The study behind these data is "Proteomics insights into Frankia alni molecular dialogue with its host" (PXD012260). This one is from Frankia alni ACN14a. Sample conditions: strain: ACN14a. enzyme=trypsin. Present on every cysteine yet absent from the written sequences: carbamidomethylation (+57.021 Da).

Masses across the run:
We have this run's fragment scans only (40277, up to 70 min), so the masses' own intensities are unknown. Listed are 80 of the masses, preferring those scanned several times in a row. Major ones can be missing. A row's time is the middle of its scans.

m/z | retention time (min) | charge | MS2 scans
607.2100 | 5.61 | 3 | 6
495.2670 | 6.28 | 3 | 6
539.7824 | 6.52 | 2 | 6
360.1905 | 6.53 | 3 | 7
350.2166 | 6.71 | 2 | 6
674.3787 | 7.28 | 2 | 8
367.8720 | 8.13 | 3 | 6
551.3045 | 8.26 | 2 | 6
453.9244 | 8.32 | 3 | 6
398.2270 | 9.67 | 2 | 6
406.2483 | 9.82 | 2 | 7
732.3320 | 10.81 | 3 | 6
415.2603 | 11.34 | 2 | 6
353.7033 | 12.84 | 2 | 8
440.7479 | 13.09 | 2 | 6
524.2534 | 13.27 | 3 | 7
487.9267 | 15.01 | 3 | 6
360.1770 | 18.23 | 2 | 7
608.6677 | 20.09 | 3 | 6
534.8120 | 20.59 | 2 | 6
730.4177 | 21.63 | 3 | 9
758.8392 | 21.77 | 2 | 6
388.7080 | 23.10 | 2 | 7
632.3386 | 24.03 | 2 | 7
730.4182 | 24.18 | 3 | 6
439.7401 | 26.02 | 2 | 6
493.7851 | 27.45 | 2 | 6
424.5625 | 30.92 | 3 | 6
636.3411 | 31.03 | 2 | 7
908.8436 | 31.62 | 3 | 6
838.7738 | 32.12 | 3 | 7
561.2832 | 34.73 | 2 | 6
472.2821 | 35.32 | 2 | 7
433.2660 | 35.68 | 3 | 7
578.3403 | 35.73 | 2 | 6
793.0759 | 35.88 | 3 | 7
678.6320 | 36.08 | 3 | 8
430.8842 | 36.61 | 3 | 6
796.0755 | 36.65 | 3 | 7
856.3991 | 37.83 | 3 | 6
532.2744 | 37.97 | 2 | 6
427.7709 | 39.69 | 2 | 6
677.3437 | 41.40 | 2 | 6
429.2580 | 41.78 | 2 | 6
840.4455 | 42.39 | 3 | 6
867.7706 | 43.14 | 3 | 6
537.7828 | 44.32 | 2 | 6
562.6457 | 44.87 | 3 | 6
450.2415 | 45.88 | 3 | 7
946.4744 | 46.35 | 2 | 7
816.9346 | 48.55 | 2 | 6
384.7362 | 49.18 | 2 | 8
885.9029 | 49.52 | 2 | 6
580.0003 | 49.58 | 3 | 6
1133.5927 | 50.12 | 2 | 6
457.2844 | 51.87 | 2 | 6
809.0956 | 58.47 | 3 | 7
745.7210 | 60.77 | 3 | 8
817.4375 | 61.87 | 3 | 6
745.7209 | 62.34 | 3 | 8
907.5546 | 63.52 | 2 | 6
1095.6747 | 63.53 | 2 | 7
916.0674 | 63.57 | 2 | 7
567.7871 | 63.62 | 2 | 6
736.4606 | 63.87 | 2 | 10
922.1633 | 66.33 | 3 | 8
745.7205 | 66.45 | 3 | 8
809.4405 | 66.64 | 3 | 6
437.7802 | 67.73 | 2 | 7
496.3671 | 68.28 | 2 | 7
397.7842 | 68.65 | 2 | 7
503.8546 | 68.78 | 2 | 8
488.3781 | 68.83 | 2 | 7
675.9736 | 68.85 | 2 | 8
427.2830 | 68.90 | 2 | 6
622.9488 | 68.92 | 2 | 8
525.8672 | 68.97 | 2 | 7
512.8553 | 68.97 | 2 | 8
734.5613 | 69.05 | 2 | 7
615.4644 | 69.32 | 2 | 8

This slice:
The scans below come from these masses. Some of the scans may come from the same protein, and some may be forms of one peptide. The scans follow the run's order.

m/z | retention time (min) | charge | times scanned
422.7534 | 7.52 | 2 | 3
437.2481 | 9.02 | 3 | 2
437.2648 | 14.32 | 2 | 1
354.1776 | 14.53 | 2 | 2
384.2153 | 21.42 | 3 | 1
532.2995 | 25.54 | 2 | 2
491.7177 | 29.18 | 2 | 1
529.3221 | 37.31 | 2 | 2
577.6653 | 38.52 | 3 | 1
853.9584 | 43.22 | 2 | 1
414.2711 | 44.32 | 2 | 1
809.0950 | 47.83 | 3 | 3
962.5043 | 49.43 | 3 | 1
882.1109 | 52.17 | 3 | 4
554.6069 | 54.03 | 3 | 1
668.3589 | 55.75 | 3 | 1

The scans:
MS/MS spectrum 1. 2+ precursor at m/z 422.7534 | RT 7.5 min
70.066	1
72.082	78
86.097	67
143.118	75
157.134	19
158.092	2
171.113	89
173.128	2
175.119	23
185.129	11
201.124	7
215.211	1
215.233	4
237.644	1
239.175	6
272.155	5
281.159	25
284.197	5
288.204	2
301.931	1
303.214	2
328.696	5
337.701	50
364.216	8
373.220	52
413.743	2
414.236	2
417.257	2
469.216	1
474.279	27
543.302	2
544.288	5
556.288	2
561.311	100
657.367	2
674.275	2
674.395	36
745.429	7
Annotated peaks: {"y1": 175.119, "y2": 303.214, "y3": 417.257, "y4": 474.279, "y4++": 237.644, "y5": 561.311, "y5++": 281.159, "y6": 674.395, "y6++": 337.701, "y7": 745.429, "y7++": 373.220, "b2": 171.113, "b3": 284.197, "y1-NH3": 158.092, "y5-H2O": 543.302, "y5-NH3": 544.288, "y5-H2O++": 272.155, "y6-NH3": 657.367, "y6-H2O++": 328.696, "y7-H2O++": 364.216, "a2": 143.118, "parent-NH3++": 414.236, "int. AL-CO": 157.134, "int. LS-CO": 173.128, "int. AL": 185.129, "int. LS": 201.124, "Imm-V": 72.082, "Imm-L/I": 86.097}
Peptide matches:
* VALSGNKR, probability 99%

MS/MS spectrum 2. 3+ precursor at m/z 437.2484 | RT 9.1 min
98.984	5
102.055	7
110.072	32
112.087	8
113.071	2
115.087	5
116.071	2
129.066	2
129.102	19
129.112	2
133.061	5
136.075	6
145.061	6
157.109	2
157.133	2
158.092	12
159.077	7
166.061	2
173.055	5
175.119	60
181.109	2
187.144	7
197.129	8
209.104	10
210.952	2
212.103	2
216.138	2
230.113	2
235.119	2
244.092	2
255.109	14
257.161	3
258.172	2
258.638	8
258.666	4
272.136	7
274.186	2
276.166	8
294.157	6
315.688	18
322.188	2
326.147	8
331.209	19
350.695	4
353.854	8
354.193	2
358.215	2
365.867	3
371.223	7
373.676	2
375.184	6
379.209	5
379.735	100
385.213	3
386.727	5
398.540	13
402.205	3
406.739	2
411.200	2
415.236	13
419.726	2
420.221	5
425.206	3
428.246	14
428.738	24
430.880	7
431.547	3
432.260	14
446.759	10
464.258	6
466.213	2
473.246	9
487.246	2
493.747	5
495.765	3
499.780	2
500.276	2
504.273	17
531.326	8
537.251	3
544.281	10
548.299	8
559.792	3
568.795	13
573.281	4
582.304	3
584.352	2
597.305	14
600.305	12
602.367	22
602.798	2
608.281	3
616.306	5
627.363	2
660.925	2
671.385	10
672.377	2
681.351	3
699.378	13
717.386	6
Annotated peaks: {"y1": 175.119, "y7++": 428.738, "y8++": 464.258, "y10++": 548.299, "y10+++": 365.867, "b10++": 499.780, "y1-H2O": 157.109, "y1-NH3": 158.092, "y7-NH3++": 420.221, "b2-H2O": 197.129, "b11-NH3++": 559.792, "a2": 187.144, "Imm-H": 110.072, "Imm-R-NH3": 112.087, "Imm-R": 129.112}
Peptide matches:
* TLPAAGHPRPHR, probability 30%

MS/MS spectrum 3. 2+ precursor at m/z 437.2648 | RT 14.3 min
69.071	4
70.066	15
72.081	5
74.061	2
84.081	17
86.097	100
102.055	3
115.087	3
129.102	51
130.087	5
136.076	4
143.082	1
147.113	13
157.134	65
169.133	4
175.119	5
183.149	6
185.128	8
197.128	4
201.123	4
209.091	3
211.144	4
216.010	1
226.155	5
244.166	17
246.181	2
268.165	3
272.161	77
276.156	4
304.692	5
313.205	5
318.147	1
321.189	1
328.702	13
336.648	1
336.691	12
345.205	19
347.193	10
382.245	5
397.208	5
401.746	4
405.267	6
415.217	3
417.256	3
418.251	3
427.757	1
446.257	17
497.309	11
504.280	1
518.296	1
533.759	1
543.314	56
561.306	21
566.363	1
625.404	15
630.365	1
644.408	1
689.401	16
Annotated peaks: {"y1": 147.113, "y2": 244.166, "y4": 504.280, "y5": 561.306, "y6": 689.401, "y6++": 345.205, "y7++": 401.746, "b2": 185.128, "b6": 630.365, "y1-H2O": 129.102, "y1-NH3": 130.087, "y2-H2O": 226.155, "y5-CH4SO": 497.309, "y6-CH4SO": 625.404, "y6-CH4SO++": 313.205, "y6-NH3++": 336.691, "b6-CH4SO": 566.363, "a2": 157.134, "parent-CH4SO++": 405.267, "int. LP-CO": 183.149, "int. LP": 211.144, "int. GM[Oxidation]L": 318.147, "Imm-P": 70.066, "Imm-K-NH3": 84.081, "Imm-L/I": 86.097}
Peptide matches:
* AIKGM[Oxidation]LPK, probability 99%

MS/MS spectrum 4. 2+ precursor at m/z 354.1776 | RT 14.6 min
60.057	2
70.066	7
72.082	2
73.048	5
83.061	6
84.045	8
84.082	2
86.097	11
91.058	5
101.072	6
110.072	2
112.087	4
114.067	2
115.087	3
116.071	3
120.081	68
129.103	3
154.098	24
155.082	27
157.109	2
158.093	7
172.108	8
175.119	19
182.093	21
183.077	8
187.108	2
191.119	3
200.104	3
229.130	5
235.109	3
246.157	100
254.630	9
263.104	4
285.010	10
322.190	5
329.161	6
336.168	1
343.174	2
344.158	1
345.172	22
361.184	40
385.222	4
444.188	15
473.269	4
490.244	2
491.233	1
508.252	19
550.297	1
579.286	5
Annotated peaks: {"y1": 175.119, "y2": 246.157, "y5": 579.286, "y1-H2O": 157.109, "y1-NH3": 158.093, "y2-NH3": 229.130, "b5-H2O": 444.188, "a2": 101.072, "parent-H2O++": 345.172, "Imm-R-NH3": 112.087, "Imm-F": 120.081}
Peptide matches:
* GADAFAR, probability 30%
* GAADFAR, probability 10%

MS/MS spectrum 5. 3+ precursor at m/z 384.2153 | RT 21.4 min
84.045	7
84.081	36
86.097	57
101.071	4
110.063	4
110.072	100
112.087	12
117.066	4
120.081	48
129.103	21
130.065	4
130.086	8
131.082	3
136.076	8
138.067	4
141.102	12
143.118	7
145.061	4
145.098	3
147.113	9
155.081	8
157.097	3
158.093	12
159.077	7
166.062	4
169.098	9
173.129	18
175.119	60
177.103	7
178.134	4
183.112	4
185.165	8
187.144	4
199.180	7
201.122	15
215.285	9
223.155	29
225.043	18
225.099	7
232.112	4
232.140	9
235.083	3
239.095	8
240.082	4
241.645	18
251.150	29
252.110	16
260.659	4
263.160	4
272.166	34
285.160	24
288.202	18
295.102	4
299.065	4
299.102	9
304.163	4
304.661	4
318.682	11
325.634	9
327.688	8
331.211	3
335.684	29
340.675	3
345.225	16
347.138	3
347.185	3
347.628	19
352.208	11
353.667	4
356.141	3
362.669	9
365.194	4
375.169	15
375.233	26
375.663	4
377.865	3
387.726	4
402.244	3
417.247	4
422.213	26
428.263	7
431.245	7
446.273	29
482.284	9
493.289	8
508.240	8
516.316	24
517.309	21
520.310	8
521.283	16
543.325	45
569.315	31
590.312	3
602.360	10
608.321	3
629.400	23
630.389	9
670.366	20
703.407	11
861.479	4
Annotated peaks: {"y1": 175.119, "y3": 375.233, "y4": 446.273, "y5": 543.325, "y5++": 272.166, "b2": 252.110, "b3": 365.194, "b4": 422.213, "b5": 521.283, "b6": 608.321, "b6++": 304.661, "y1-NH3": 158.093, "y4-H2O": 428.263, "y5-H2O++": 263.160, "b2-NH3": 235.083, "b3-H2O": 347.185, "a5": 493.289, "Imm-L/I": 86.097, "Imm-H": 110.072, "Imm-R-NH3": 112.087}
Peptide matches:
* HNLGVSPATVR, probability 99%

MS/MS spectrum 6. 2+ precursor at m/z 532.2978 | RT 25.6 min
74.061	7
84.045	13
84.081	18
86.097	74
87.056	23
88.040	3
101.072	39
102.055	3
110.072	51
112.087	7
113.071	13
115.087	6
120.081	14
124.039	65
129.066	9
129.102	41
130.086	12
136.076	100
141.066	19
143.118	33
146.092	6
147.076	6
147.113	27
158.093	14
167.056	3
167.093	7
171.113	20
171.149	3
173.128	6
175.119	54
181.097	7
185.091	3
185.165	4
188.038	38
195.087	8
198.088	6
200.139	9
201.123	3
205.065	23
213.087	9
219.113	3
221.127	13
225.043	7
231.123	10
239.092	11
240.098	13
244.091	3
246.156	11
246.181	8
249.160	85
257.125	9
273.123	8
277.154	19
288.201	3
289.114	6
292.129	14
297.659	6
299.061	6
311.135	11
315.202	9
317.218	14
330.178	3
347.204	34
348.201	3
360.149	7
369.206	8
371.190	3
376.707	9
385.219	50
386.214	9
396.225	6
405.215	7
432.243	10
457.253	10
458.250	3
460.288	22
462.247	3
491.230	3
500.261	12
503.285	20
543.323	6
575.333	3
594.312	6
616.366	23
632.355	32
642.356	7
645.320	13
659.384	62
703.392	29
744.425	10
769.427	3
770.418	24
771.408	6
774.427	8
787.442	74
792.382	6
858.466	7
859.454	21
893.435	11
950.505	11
Annotated peaks: {"y1": 175.119, "y2": 246.156, "y3": 347.204, "y4": 460.288, "y6": 659.384, "y7": 787.442, "y8": 950.505, "b2": 277.154, "b3": 405.215, "y1-NH3": 158.093, "y3-NH3": 330.178, "y6-NH3": 642.356, "y7-H2O": 769.427, "y7-NH3": 770.418, "y7-H2O++": 385.219, "a2": 249.160, "Imm-T": 74.061, "Imm-Q-NH3": 84.045, "Imm-L/I": 86.097, "Imm-Q": 101.072, "Imm-R-NH3": 112.087, "Imm-Y": 136.076}
Peptide matches:
* LYQQAITAR, probability 99%
Probable second peptide in the scan: GM[Oxidation]NQLADAVK (2+, m/z 531.77): y1 147.113, b2 205.065, y2 246.181, y3 317.218, y4 432.243, y5 503.285, y6 616.366, y7 744.425, y8 858.466

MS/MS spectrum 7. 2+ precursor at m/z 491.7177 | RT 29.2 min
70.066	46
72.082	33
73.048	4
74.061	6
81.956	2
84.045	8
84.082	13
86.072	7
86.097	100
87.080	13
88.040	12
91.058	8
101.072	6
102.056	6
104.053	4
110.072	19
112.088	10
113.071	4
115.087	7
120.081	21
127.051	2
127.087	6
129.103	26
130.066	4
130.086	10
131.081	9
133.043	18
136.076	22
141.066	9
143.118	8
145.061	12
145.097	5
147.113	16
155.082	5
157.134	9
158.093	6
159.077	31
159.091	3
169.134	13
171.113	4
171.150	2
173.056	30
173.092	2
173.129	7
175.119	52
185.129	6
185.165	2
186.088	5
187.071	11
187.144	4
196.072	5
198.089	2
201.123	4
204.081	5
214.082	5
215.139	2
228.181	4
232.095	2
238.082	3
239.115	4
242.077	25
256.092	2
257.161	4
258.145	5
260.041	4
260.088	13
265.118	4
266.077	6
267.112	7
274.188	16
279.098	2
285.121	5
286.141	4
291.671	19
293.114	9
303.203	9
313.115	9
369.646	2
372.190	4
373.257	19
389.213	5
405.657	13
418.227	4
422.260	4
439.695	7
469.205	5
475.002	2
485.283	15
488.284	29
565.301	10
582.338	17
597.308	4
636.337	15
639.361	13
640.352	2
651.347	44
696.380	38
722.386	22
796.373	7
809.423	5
Annotated peaks: {"y1": 147.113, "y3": 303.203, "y4": 418.227, "y5": 565.301, "y6": 636.337, "y7": 796.373, "b2": 187.071, "y1-H2O": 129.103, "y1-NH3": 130.086, "a1": 88.040, "a2": 159.077, "Imm-V": 72.082, "Imm-K-NH3": 84.082, "Imm-F": 120.081, "Imm-C(cam)": 133.043}
Peptide matches:
* DACAFDGVK, probability 99%

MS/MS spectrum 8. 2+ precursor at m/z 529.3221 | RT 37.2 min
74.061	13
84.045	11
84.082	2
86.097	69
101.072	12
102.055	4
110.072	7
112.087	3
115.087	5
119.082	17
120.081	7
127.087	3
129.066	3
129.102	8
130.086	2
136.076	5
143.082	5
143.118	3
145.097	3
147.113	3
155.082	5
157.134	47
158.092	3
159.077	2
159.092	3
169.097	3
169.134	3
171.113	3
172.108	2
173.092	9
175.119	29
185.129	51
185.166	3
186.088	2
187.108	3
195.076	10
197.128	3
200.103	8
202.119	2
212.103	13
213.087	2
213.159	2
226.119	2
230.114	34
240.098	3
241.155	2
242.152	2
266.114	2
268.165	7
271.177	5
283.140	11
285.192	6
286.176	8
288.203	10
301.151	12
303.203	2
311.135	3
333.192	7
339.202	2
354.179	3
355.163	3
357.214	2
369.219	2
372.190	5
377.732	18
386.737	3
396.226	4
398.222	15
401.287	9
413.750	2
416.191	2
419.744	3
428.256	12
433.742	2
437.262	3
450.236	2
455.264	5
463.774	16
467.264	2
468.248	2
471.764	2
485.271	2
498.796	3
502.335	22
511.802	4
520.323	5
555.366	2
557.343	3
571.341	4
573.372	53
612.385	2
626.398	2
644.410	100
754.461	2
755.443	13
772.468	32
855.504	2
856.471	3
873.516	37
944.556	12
Annotated peaks: {"y1": 175.119, "y2": 288.203, "y3": 401.287, "y4": 502.335, "y5": 573.372, "y6": 644.410, "y7": 772.468, "y7++": 386.737, "y8": 873.516, "y8++": 437.262, "y9": 944.556, "b2": 185.129, "b3": 286.176, "b5": 485.271, "y1-NH3": 158.092, "y2-NH3": 271.177, "y5-H2O": 555.366, "y6-H2O": 626.398, "y7-H2O": 754.461, "y7-NH3": 755.443, "y7-H2O++": 377.732, "y8-H2O": 855.504, "y8-H2O++": 428.256, "y9-H2O++": 463.774, "b3-H2O": 268.165, "b4-H2O": 396.226, "b5-H2O": 467.264, "b5-NH3": 468.248, "a2": 157.134, "int. AA-CO": 115.087, "int. AA": 143.082, "int. AT-CO": 145.097, "int. AT-H2O": 155.082, "int. QA-CO": 172.108, "int. AT": 173.092, "int. QA": 200.103, "int. TQ-CO": 202.119, "int. TQ-H2O": 212.103, "int. TQ": 230.114, "int. ATQ-H2O": 283.140, "int. ATQ": 301.151, "int. AATL": 357.214, "int. ATQA": 372.190, "Imm-T": 74.061, "Imm-Q-NH3": 84.045, "Imm-L/I": 86.097, "Imm-Q": 101.072, "Imm-R-NH3": 112.087}
Peptide matches:
* LATQAATLLR, probability 99%

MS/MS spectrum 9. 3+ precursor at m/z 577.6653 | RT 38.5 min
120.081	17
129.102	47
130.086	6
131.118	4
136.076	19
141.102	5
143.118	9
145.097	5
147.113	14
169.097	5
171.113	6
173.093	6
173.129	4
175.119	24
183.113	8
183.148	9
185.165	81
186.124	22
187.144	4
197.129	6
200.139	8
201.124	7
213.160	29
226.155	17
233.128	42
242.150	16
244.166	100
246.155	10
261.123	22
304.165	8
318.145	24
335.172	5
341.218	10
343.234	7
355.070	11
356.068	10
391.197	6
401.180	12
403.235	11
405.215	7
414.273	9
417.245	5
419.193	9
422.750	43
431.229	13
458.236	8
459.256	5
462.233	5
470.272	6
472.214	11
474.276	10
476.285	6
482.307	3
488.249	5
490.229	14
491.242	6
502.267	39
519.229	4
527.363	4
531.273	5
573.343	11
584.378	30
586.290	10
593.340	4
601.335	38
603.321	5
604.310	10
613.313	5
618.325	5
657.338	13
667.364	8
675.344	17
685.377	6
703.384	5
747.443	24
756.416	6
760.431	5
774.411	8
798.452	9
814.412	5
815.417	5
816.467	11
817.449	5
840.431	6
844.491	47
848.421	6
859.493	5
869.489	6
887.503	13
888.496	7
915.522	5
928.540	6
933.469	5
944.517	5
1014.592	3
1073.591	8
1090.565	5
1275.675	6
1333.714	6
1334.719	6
Annotated peaks: {"y1": 147.113, "y2": 244.166, "y3": 343.234, "y4": 414.273, "y5": 527.363, "y6": 584.378, "y7": 747.443, "y8": 844.491, "y8++": 422.750, "y9": 915.522, "y11": 1073.591, "y13": 1333.714, "y13++": 667.364, "b2": 213.160, "b8": 816.467, "b9": 887.503, "y1-H2O": 129.102, "y1-NH3": 130.086, "y2-H2O": 226.155, "b8-H2O": 798.452, "b9-H2O": 869.489, "a2": 185.165, "int. GIA": 242.150, "int. PYG": 318.145, "int. GIAV": 341.218, "int. YGIA": 405.215, "int. PYGT": 419.193, "int. PYGI": 431.229, "int. PYGTA": 490.229, "int. PYGIA": 502.267, "int. PYGIAV": 601.335, "Imm-Y": 136.076, "y13 iso1": 1334.719}
Peptide matches:
* IVGKPYGTAPYGIAVPK, probability 99%

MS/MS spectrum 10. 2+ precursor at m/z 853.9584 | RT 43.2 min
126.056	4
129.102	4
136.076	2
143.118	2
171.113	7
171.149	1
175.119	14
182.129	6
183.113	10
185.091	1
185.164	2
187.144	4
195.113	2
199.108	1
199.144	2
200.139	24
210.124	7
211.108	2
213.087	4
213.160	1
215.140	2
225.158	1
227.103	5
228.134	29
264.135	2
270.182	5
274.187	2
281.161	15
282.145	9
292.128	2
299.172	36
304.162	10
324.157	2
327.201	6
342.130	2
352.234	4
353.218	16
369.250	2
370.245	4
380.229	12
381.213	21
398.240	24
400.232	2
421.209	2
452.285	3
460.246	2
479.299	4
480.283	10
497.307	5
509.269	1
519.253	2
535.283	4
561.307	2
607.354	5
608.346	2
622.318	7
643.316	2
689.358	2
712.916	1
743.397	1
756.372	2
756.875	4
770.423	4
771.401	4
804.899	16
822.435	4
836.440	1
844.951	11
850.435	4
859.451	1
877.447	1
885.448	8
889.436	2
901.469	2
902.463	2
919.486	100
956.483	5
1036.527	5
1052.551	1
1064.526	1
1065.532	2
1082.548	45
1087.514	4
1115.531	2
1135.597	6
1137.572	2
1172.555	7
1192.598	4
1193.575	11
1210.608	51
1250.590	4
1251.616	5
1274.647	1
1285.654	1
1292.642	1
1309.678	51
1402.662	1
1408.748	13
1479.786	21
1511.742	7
Annotated peaks: {"y1": 175.119, "y2": 274.187, "y5": 535.283, "y6": 622.318, "y8": 822.435, "y9": 919.486, "y9++": 460.246, "y10": 1082.548, "y11": 1210.608, "y12": 1309.678, "y13": 1408.748, "y14": 1479.786, "b2": 228.134, "b3": 299.172, "b4": 398.240, "b5": 497.307, "y9-H2O": 901.469, "y9-NH3": 902.463, "y10-NH3": 1065.532, "y11-H2O": 1192.598, "y11-NH3": 1193.575, "y12-NH3": 1292.642, "b2-H2O": 210.124, "b2-NH3": 211.108, "b3-H2O": 281.161, "b3-NH3": 282.145, "b4-H2O": 380.229, "b4-NH3": 381.213, "b5-H2O": 479.299, "b5-NH3": 480.283, "b6-H2O": 607.354, "b6-NH3": 608.346, "b7-H2O": 770.423, "b7-NH3": 771.401, "a2": 200.139, "a4": 370.245, "parent-H2O++": 844.951, "int. VA-CO": 143.118, "int. VA": 171.113, "int. VV-CO": 171.149, "int. PS": 185.091, "int. VV": 199.144, "int. QY-CO": 264.135, "int. VAV": 270.182, "int. QY": 292.128, "int. VVQ": 327.201, "int. VAVV": 369.250, "Imm-Y": 136.076}
Peptide matches:
* QVAVVQYPSLSSSSVR, probability 99%

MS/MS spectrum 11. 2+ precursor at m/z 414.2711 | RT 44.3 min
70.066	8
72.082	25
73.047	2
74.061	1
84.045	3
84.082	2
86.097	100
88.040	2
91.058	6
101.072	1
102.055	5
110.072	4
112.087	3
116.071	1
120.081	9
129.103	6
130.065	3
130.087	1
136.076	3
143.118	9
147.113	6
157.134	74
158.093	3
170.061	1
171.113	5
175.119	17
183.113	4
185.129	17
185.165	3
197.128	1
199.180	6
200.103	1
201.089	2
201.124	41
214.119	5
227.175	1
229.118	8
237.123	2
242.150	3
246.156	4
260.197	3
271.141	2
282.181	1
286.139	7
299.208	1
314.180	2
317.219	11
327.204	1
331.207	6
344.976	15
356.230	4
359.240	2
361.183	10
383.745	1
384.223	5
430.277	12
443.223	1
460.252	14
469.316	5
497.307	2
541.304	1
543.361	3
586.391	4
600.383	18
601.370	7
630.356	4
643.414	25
Annotated peaks: {"y1": 147.113, "y2": 260.197, "y3": 317.219, "y6": 586.391, "y7": 643.414, "b2": 185.129, "b3": 242.150, "y1-H2O": 129.103, "y1-NH3": 130.087, "y3-H2O": 299.208, "a2": 157.134, "int. LG-CO": 143.118, "int. LG": 171.113, "int. GGV": 214.119, "int. LGGV": 327.204, "Imm-V": 72.082, "Imm-K-NH3": 84.082, "Imm-L/I": 86.097}
Peptide matches:
* ALGGVLGLK, probability 90%
Probable second peptide in the scan: DLGLVGVR (2+, m/z 414.75): y1 175.119, b2 229.118, b3 286.139, y3 331.207, y4 430.277, y5 543.361, y6 600.383

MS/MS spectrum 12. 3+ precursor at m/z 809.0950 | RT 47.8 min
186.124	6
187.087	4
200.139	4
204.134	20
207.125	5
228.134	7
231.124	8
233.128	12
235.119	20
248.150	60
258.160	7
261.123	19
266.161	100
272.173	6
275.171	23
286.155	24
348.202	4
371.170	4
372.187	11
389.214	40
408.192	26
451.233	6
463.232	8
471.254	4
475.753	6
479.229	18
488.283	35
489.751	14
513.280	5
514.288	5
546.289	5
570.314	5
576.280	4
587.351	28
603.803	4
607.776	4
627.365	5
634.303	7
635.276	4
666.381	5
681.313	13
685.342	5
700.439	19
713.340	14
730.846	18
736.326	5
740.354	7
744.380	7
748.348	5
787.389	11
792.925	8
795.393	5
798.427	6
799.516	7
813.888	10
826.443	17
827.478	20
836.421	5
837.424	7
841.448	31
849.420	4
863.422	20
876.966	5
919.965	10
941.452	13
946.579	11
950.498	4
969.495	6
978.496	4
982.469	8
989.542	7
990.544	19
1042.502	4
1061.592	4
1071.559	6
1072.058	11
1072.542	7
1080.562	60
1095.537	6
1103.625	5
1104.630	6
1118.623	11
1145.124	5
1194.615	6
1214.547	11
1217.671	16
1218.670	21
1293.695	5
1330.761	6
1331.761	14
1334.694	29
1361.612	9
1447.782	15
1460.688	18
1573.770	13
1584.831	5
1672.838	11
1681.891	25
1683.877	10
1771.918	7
Annotated peaks: {"y2": 204.134, "y3": 275.171, "y4": 389.214, "y5": 488.283, "y6": 587.351, "y7": 700.439, "y9": 946.579, "y10": 1061.592, "y11": 1118.623, "y13": 1334.694, "y14": 1447.782, "y15": 1584.831, "y15++": 792.925, "y16": 1681.891, "y17++": 876.966, "y18++": 950.498, "y20++": 1080.562, "b2": 266.161, "b6": 744.380, "b8": 978.496, "b8++": 489.751, "b9++": 546.289, "b10++": 603.803, "b13++": 740.354, "b14++": 813.888, "b15++": 863.422, "b16++": 919.965, "b17++": 969.495, "y2-H2O": 186.124, "y4-NH3": 372.187, "y5-NH3": 471.254, "y20-H2O++": 1071.559, "y20-NH3++": 1072.058, "b2-H2O": 248.150, "int. PH-CO": 207.125, "int. PY-CO": 233.128, "int. PH": 235.119, "int. PY": 261.123, "int. PHI": 348.202, "int. PYF": 408.192, "int. PHID": 463.232, "int. PYFA": 479.229, "int. PYFAP": 576.280, "int. PYFAPH": 713.340}
Peptide matches:
* HKPYFAPHIDTGDFVIVVNAGK, probability 99%

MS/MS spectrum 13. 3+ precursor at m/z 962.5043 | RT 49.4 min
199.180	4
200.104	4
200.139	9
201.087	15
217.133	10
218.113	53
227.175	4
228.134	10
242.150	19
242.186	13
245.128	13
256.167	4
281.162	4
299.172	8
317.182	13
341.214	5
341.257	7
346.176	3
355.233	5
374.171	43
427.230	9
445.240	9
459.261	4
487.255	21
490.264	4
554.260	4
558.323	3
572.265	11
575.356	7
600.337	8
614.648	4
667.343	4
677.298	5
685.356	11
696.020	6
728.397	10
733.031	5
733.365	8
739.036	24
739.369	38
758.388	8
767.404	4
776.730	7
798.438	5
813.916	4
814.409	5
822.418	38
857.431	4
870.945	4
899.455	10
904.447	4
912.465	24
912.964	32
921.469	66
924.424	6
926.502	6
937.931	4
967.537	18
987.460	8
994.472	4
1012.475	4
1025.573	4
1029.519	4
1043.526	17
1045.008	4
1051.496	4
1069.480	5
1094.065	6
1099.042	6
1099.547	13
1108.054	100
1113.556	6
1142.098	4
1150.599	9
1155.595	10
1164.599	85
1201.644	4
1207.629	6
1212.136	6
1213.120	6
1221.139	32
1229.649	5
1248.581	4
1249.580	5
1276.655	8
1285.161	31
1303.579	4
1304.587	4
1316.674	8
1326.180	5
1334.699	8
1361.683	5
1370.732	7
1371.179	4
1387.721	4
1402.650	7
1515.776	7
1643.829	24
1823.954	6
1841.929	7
Annotated peaks: {"y2": 218.113, "y3": 317.182, "y4": 445.240, "y5": 558.323, "y12": 1370.732, "b2": 242.186, "b3": 341.257, "b5": 575.356, "b9": 967.537, "b11": 1201.644, "b12": 1316.674, "b13": 1387.721, "b14": 1515.776, "b14++": 758.388, "b15": 1643.829, "b15++": 822.418, "b16++": 870.945, "b17": 1841.929, "b17++": 921.469, "b19++": 1043.526, "b20++": 1108.054, "b21++": 1164.599, "b22++": 1221.139, "b23++": 1285.161, "b24++": 1334.699, "y2-H2O": 200.104, "y2-NH3": 201.087, "y3-H2O": 299.172, "y4-H2O": 427.230, "b13-H2O++": 685.356, "b17-H2O++": 912.465, "b17-NH3++": 912.964, "b20-H2O++": 1099.042, "b20-NH3++": 1099.547, "b21-H2O++": 1155.595, "b22-H2O++": 1212.136, "b23-NH3++": 1276.655, "b24-NH3++": 1326.180, "int. II-CO": 199.180, "int. QV-CO": 200.139, "int. PF-CO": 217.133, "int. II": 227.175, "int. QV": 228.134, "int. IQ": 242.150, "int. PF": 245.128, "int. TPF": 346.176, "int. IIQ": 355.233, "int. PFE": 374.171, "int. PFEI": 487.255, "int. PFEII": 600.337, "int. PHDAQQ": 677.298, "int. PFEIIQ": 728.397}
Peptide matches:
* LKVYAGPTHPHDAQQPTPFEIIQVAQ, probability 99%

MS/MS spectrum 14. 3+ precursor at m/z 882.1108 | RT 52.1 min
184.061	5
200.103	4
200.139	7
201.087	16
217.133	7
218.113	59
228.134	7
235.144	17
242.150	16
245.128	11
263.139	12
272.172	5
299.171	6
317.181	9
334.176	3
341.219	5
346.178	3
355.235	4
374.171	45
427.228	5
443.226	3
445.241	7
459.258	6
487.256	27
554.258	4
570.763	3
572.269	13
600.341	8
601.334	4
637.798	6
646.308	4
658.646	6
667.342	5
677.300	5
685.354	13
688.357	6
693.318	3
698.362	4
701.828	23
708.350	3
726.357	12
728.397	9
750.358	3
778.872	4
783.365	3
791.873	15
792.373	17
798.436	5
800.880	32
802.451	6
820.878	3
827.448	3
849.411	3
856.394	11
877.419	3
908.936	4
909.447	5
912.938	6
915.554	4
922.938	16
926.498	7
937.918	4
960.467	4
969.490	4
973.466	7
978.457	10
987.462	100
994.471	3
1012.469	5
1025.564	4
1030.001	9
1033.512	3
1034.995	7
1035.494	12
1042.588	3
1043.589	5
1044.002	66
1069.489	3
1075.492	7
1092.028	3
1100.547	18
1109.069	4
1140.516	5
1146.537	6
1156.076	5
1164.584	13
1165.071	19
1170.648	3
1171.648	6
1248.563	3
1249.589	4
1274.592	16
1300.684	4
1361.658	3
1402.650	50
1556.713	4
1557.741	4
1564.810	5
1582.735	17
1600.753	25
Compared with scan 13, the neutral mass is about 241.18 Da lighter. Shared peaks include that scan's y2, y3 and y4. Shifted by that mass: scan 13's b5 to 334.176 (b3 here), b9 to 726.357 (b7 here), b11 to 960.467 (b9 here), b12 to 1075.492 (b10 here), b13 to 1146.537 (b11 here).
Annotated peaks: {"y2": 218.113, "y3": 317.181, "y4": 445.241, "y21++": 1156.076, "b2": 263.139, "b3": 334.176, "b7": 726.357, "b9": 960.467, "b10": 1075.492, "b11": 1146.537, "b12": 1274.592, "b12++": 637.798, "b13": 1402.650, "b13++": 701.828, "b14++": 750.358, "b15": 1600.753, "b15++": 800.880, "b16++": 849.411, "b17++": 922.938, "b18++": 987.462, "b19++": 1044.002, "b20++": 1100.547, "b21++": 1164.584, "y2-H2O": 200.103, "y2-NH3": 201.087, "y3-H2O": 299.171, "y4-H2O": 427.228, "b2-H2O": 245.128, "b7-H2O": 708.350, "b13-NH3++": 693.318, "b15-H2O": 1582.735, "b15-H2O++": 791.873, "b15-NH3++": 792.373, "b18-H2O++": 978.457, "b19-H2O++": 1034.995, "b19-NH3++": 1035.494, "b20-NH3++": 1092.028, "a2": 235.144, "a7": 698.362, "int. QV-CO": 200.139, "int. QV": 228.134, "int. IQ": 242.150, "int. IQV": 341.219, "int. TPF": 346.178, "int. IIQ": 355.235, "int. PFE": 374.171, "int. PTPF": 443.226, "int. PFEI": 487.256, "int. PTPFE": 572.269, "int. PFEII": 600.341, "int. PHDAQQ": 677.300, "int. PTPFEI": 685.354, "int. PFEIIQ": 728.397}
Peptide matches:
* VYAGPTHPHDAQQPTPFEIIQVAQ, probability 99%

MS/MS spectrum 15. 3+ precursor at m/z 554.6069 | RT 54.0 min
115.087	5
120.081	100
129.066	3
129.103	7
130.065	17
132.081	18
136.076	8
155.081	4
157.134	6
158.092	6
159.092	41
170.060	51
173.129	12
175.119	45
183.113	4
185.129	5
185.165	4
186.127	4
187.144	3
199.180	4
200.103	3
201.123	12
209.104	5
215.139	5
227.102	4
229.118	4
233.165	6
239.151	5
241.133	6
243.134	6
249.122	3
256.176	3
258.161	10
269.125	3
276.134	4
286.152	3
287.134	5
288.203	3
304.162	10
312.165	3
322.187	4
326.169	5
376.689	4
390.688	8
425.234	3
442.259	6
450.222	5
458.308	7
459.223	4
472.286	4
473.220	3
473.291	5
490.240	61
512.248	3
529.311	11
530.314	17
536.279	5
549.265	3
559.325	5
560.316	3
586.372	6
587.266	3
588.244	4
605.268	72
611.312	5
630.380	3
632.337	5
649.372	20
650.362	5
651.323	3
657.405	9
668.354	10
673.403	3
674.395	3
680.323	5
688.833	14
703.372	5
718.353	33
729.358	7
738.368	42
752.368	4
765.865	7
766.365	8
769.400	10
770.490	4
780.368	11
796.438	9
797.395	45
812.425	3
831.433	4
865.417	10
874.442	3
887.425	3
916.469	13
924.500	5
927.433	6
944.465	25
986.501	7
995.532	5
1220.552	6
Annotated peaks: {"y1": 175.119, "y2": 304.162, "y3": 490.240, "y4": 605.268, "y5": 718.353, "y6": 865.417, "y9": 1220.552, "y10++": 688.833, "y11++": 738.368, "b2": 286.152, "b3": 442.259, "b5": 668.354, "b6": 797.395, "b7": 944.465, "y1-NH3": 158.092, "y2-NH3": 287.134, "y4-NH3": 588.244, "y10-NH3++": 680.323, "y11-H2O++": 729.358, "b3-NH3": 425.234, "b5-NH3": 651.323, "b5-NH3++": 326.169, "b6-NH3": 780.368, "b6-NH3++": 390.688, "b7-NH3": 927.433, "a2": 258.161, "a6": 769.400, "a7": 916.469, "int. LD-CO": 201.123, "int. PE": 227.102, "int. LD": 229.118, "int. VR": 256.176, "int. RPEE": 512.248, "Imm-F": 120.081, "Imm-W": 159.092}
Peptide matches:
* WVRPEEFLDWER, probability 99%

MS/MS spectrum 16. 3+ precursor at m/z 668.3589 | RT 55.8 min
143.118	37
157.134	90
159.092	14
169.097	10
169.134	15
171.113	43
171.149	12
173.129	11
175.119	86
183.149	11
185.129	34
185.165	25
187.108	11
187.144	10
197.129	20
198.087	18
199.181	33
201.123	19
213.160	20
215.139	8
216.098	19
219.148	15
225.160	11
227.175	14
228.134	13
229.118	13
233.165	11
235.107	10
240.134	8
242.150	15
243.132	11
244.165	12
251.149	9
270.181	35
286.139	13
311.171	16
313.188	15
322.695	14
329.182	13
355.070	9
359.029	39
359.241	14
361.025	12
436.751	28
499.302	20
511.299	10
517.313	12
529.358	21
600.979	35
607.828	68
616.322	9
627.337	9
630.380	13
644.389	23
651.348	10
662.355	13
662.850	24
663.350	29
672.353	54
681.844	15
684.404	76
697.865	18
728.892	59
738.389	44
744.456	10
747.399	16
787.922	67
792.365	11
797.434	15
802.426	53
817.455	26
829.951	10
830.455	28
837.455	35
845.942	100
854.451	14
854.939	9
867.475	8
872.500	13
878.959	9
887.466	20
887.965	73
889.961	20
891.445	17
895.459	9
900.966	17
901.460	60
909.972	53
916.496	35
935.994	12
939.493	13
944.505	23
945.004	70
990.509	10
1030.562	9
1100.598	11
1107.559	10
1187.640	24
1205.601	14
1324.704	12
Annotated peaks: {"y1": 175.119, "y4": 529.358, "y5": 644.389, "y5++": 322.695, "y7": 872.500, "y7++": 436.751, "y11++": 607.828, "y12++": 672.353, "y13++": 728.892, "y14++": 802.426, "y15++": 845.942, "y16++": 909.972, "b2": 185.129, "b3": 313.188, "y12-H2O++": 663.350, "y16-H2O++": 900.966, "y16-NH3++": 901.460, "a2": 157.134, "parent-H2O+++": 662.355, "int. GAV": 228.134, "int. AVD": 286.139, "int. IQS-H2O": 311.171, "int. IQS": 329.182}
Peptide matches:
* AIQSFLEGAVDLDDVVRR, probability 99%

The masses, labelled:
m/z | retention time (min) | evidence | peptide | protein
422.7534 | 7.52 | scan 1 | VALSGNKR | rplM
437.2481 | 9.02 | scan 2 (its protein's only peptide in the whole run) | TLPAAGHPRPHR (only a guess) | WD-40 repeat protein (Q0RI79), if the peptide is right (rests on one peptide)
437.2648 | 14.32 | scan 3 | AIKGM[Oxidation]LPK | rplM
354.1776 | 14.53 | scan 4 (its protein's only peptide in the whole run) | GADAFAR (only a guess) | Uncharacterized protein (Q0RTH3), if the peptide is right (rests on one peptide)
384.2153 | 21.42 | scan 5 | HNLGVSPATVR | hrcA
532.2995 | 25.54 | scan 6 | LYQQAITAR | lipA
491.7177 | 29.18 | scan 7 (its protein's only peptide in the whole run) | DACAFDGVK | Leucine-binding protein domain-containing protein (Q0RL26) (rests on one peptide)
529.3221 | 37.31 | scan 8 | LATQAATLLR | rplM
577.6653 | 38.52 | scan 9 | IVGKPYGTAPYGIAVPK | Arginine transport protein (ABC superfamily, peri_bind) (Q0RD62)
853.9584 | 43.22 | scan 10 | QVAVVQYPSLSSSSVR | hrcA
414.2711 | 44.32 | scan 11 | ALGGVLGLK | Arginine transport protein (ABC superfamily, peri_bind) (Q0RD62)
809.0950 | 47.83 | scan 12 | HKPYFAPHIDTGDFVIVVNAGK | rplM
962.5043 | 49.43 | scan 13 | LKVYAGPTHPHDAQQPTPFEIIQVAQ | rplM
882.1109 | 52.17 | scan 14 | VYAGPTHPHDAQQPTPFEIIQVAQ | rplM
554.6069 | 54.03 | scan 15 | WVRPEEFLDWER | lipA
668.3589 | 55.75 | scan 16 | AIQSFLEGAVDLDDVVRR | hrcA

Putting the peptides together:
- Scans 1, 3, 8, 12, 13 and 14: 6 peptides of Large ribosomal subunit protein uL13 (rplM, Q0RRN9). These scans cover residues 15-24, 27-56, 91-98 and 109-134 of its 134 residues.
- Scans 5, 10 and 16: 3 peptides of Heat-inducible transcription repressor HrcA (hrcA, Q0RP78). These scans cover residues 33-43, 91-108 and 119-134 of its 339 residues.
- Scans 6 and 15: 2 peptides of Lipoyl synthase (lipA, Q0RFE8). These scans cover residues 263-274 and 299-307 of its 328 residues.
- Scans 9 and 11: 2 peptides of Arginine transport protein (ABC superfamily, peri_bind) (FRAAL5986, Q0RD62). These scans cover residues 30-38 and 178-194 of its 239 residues.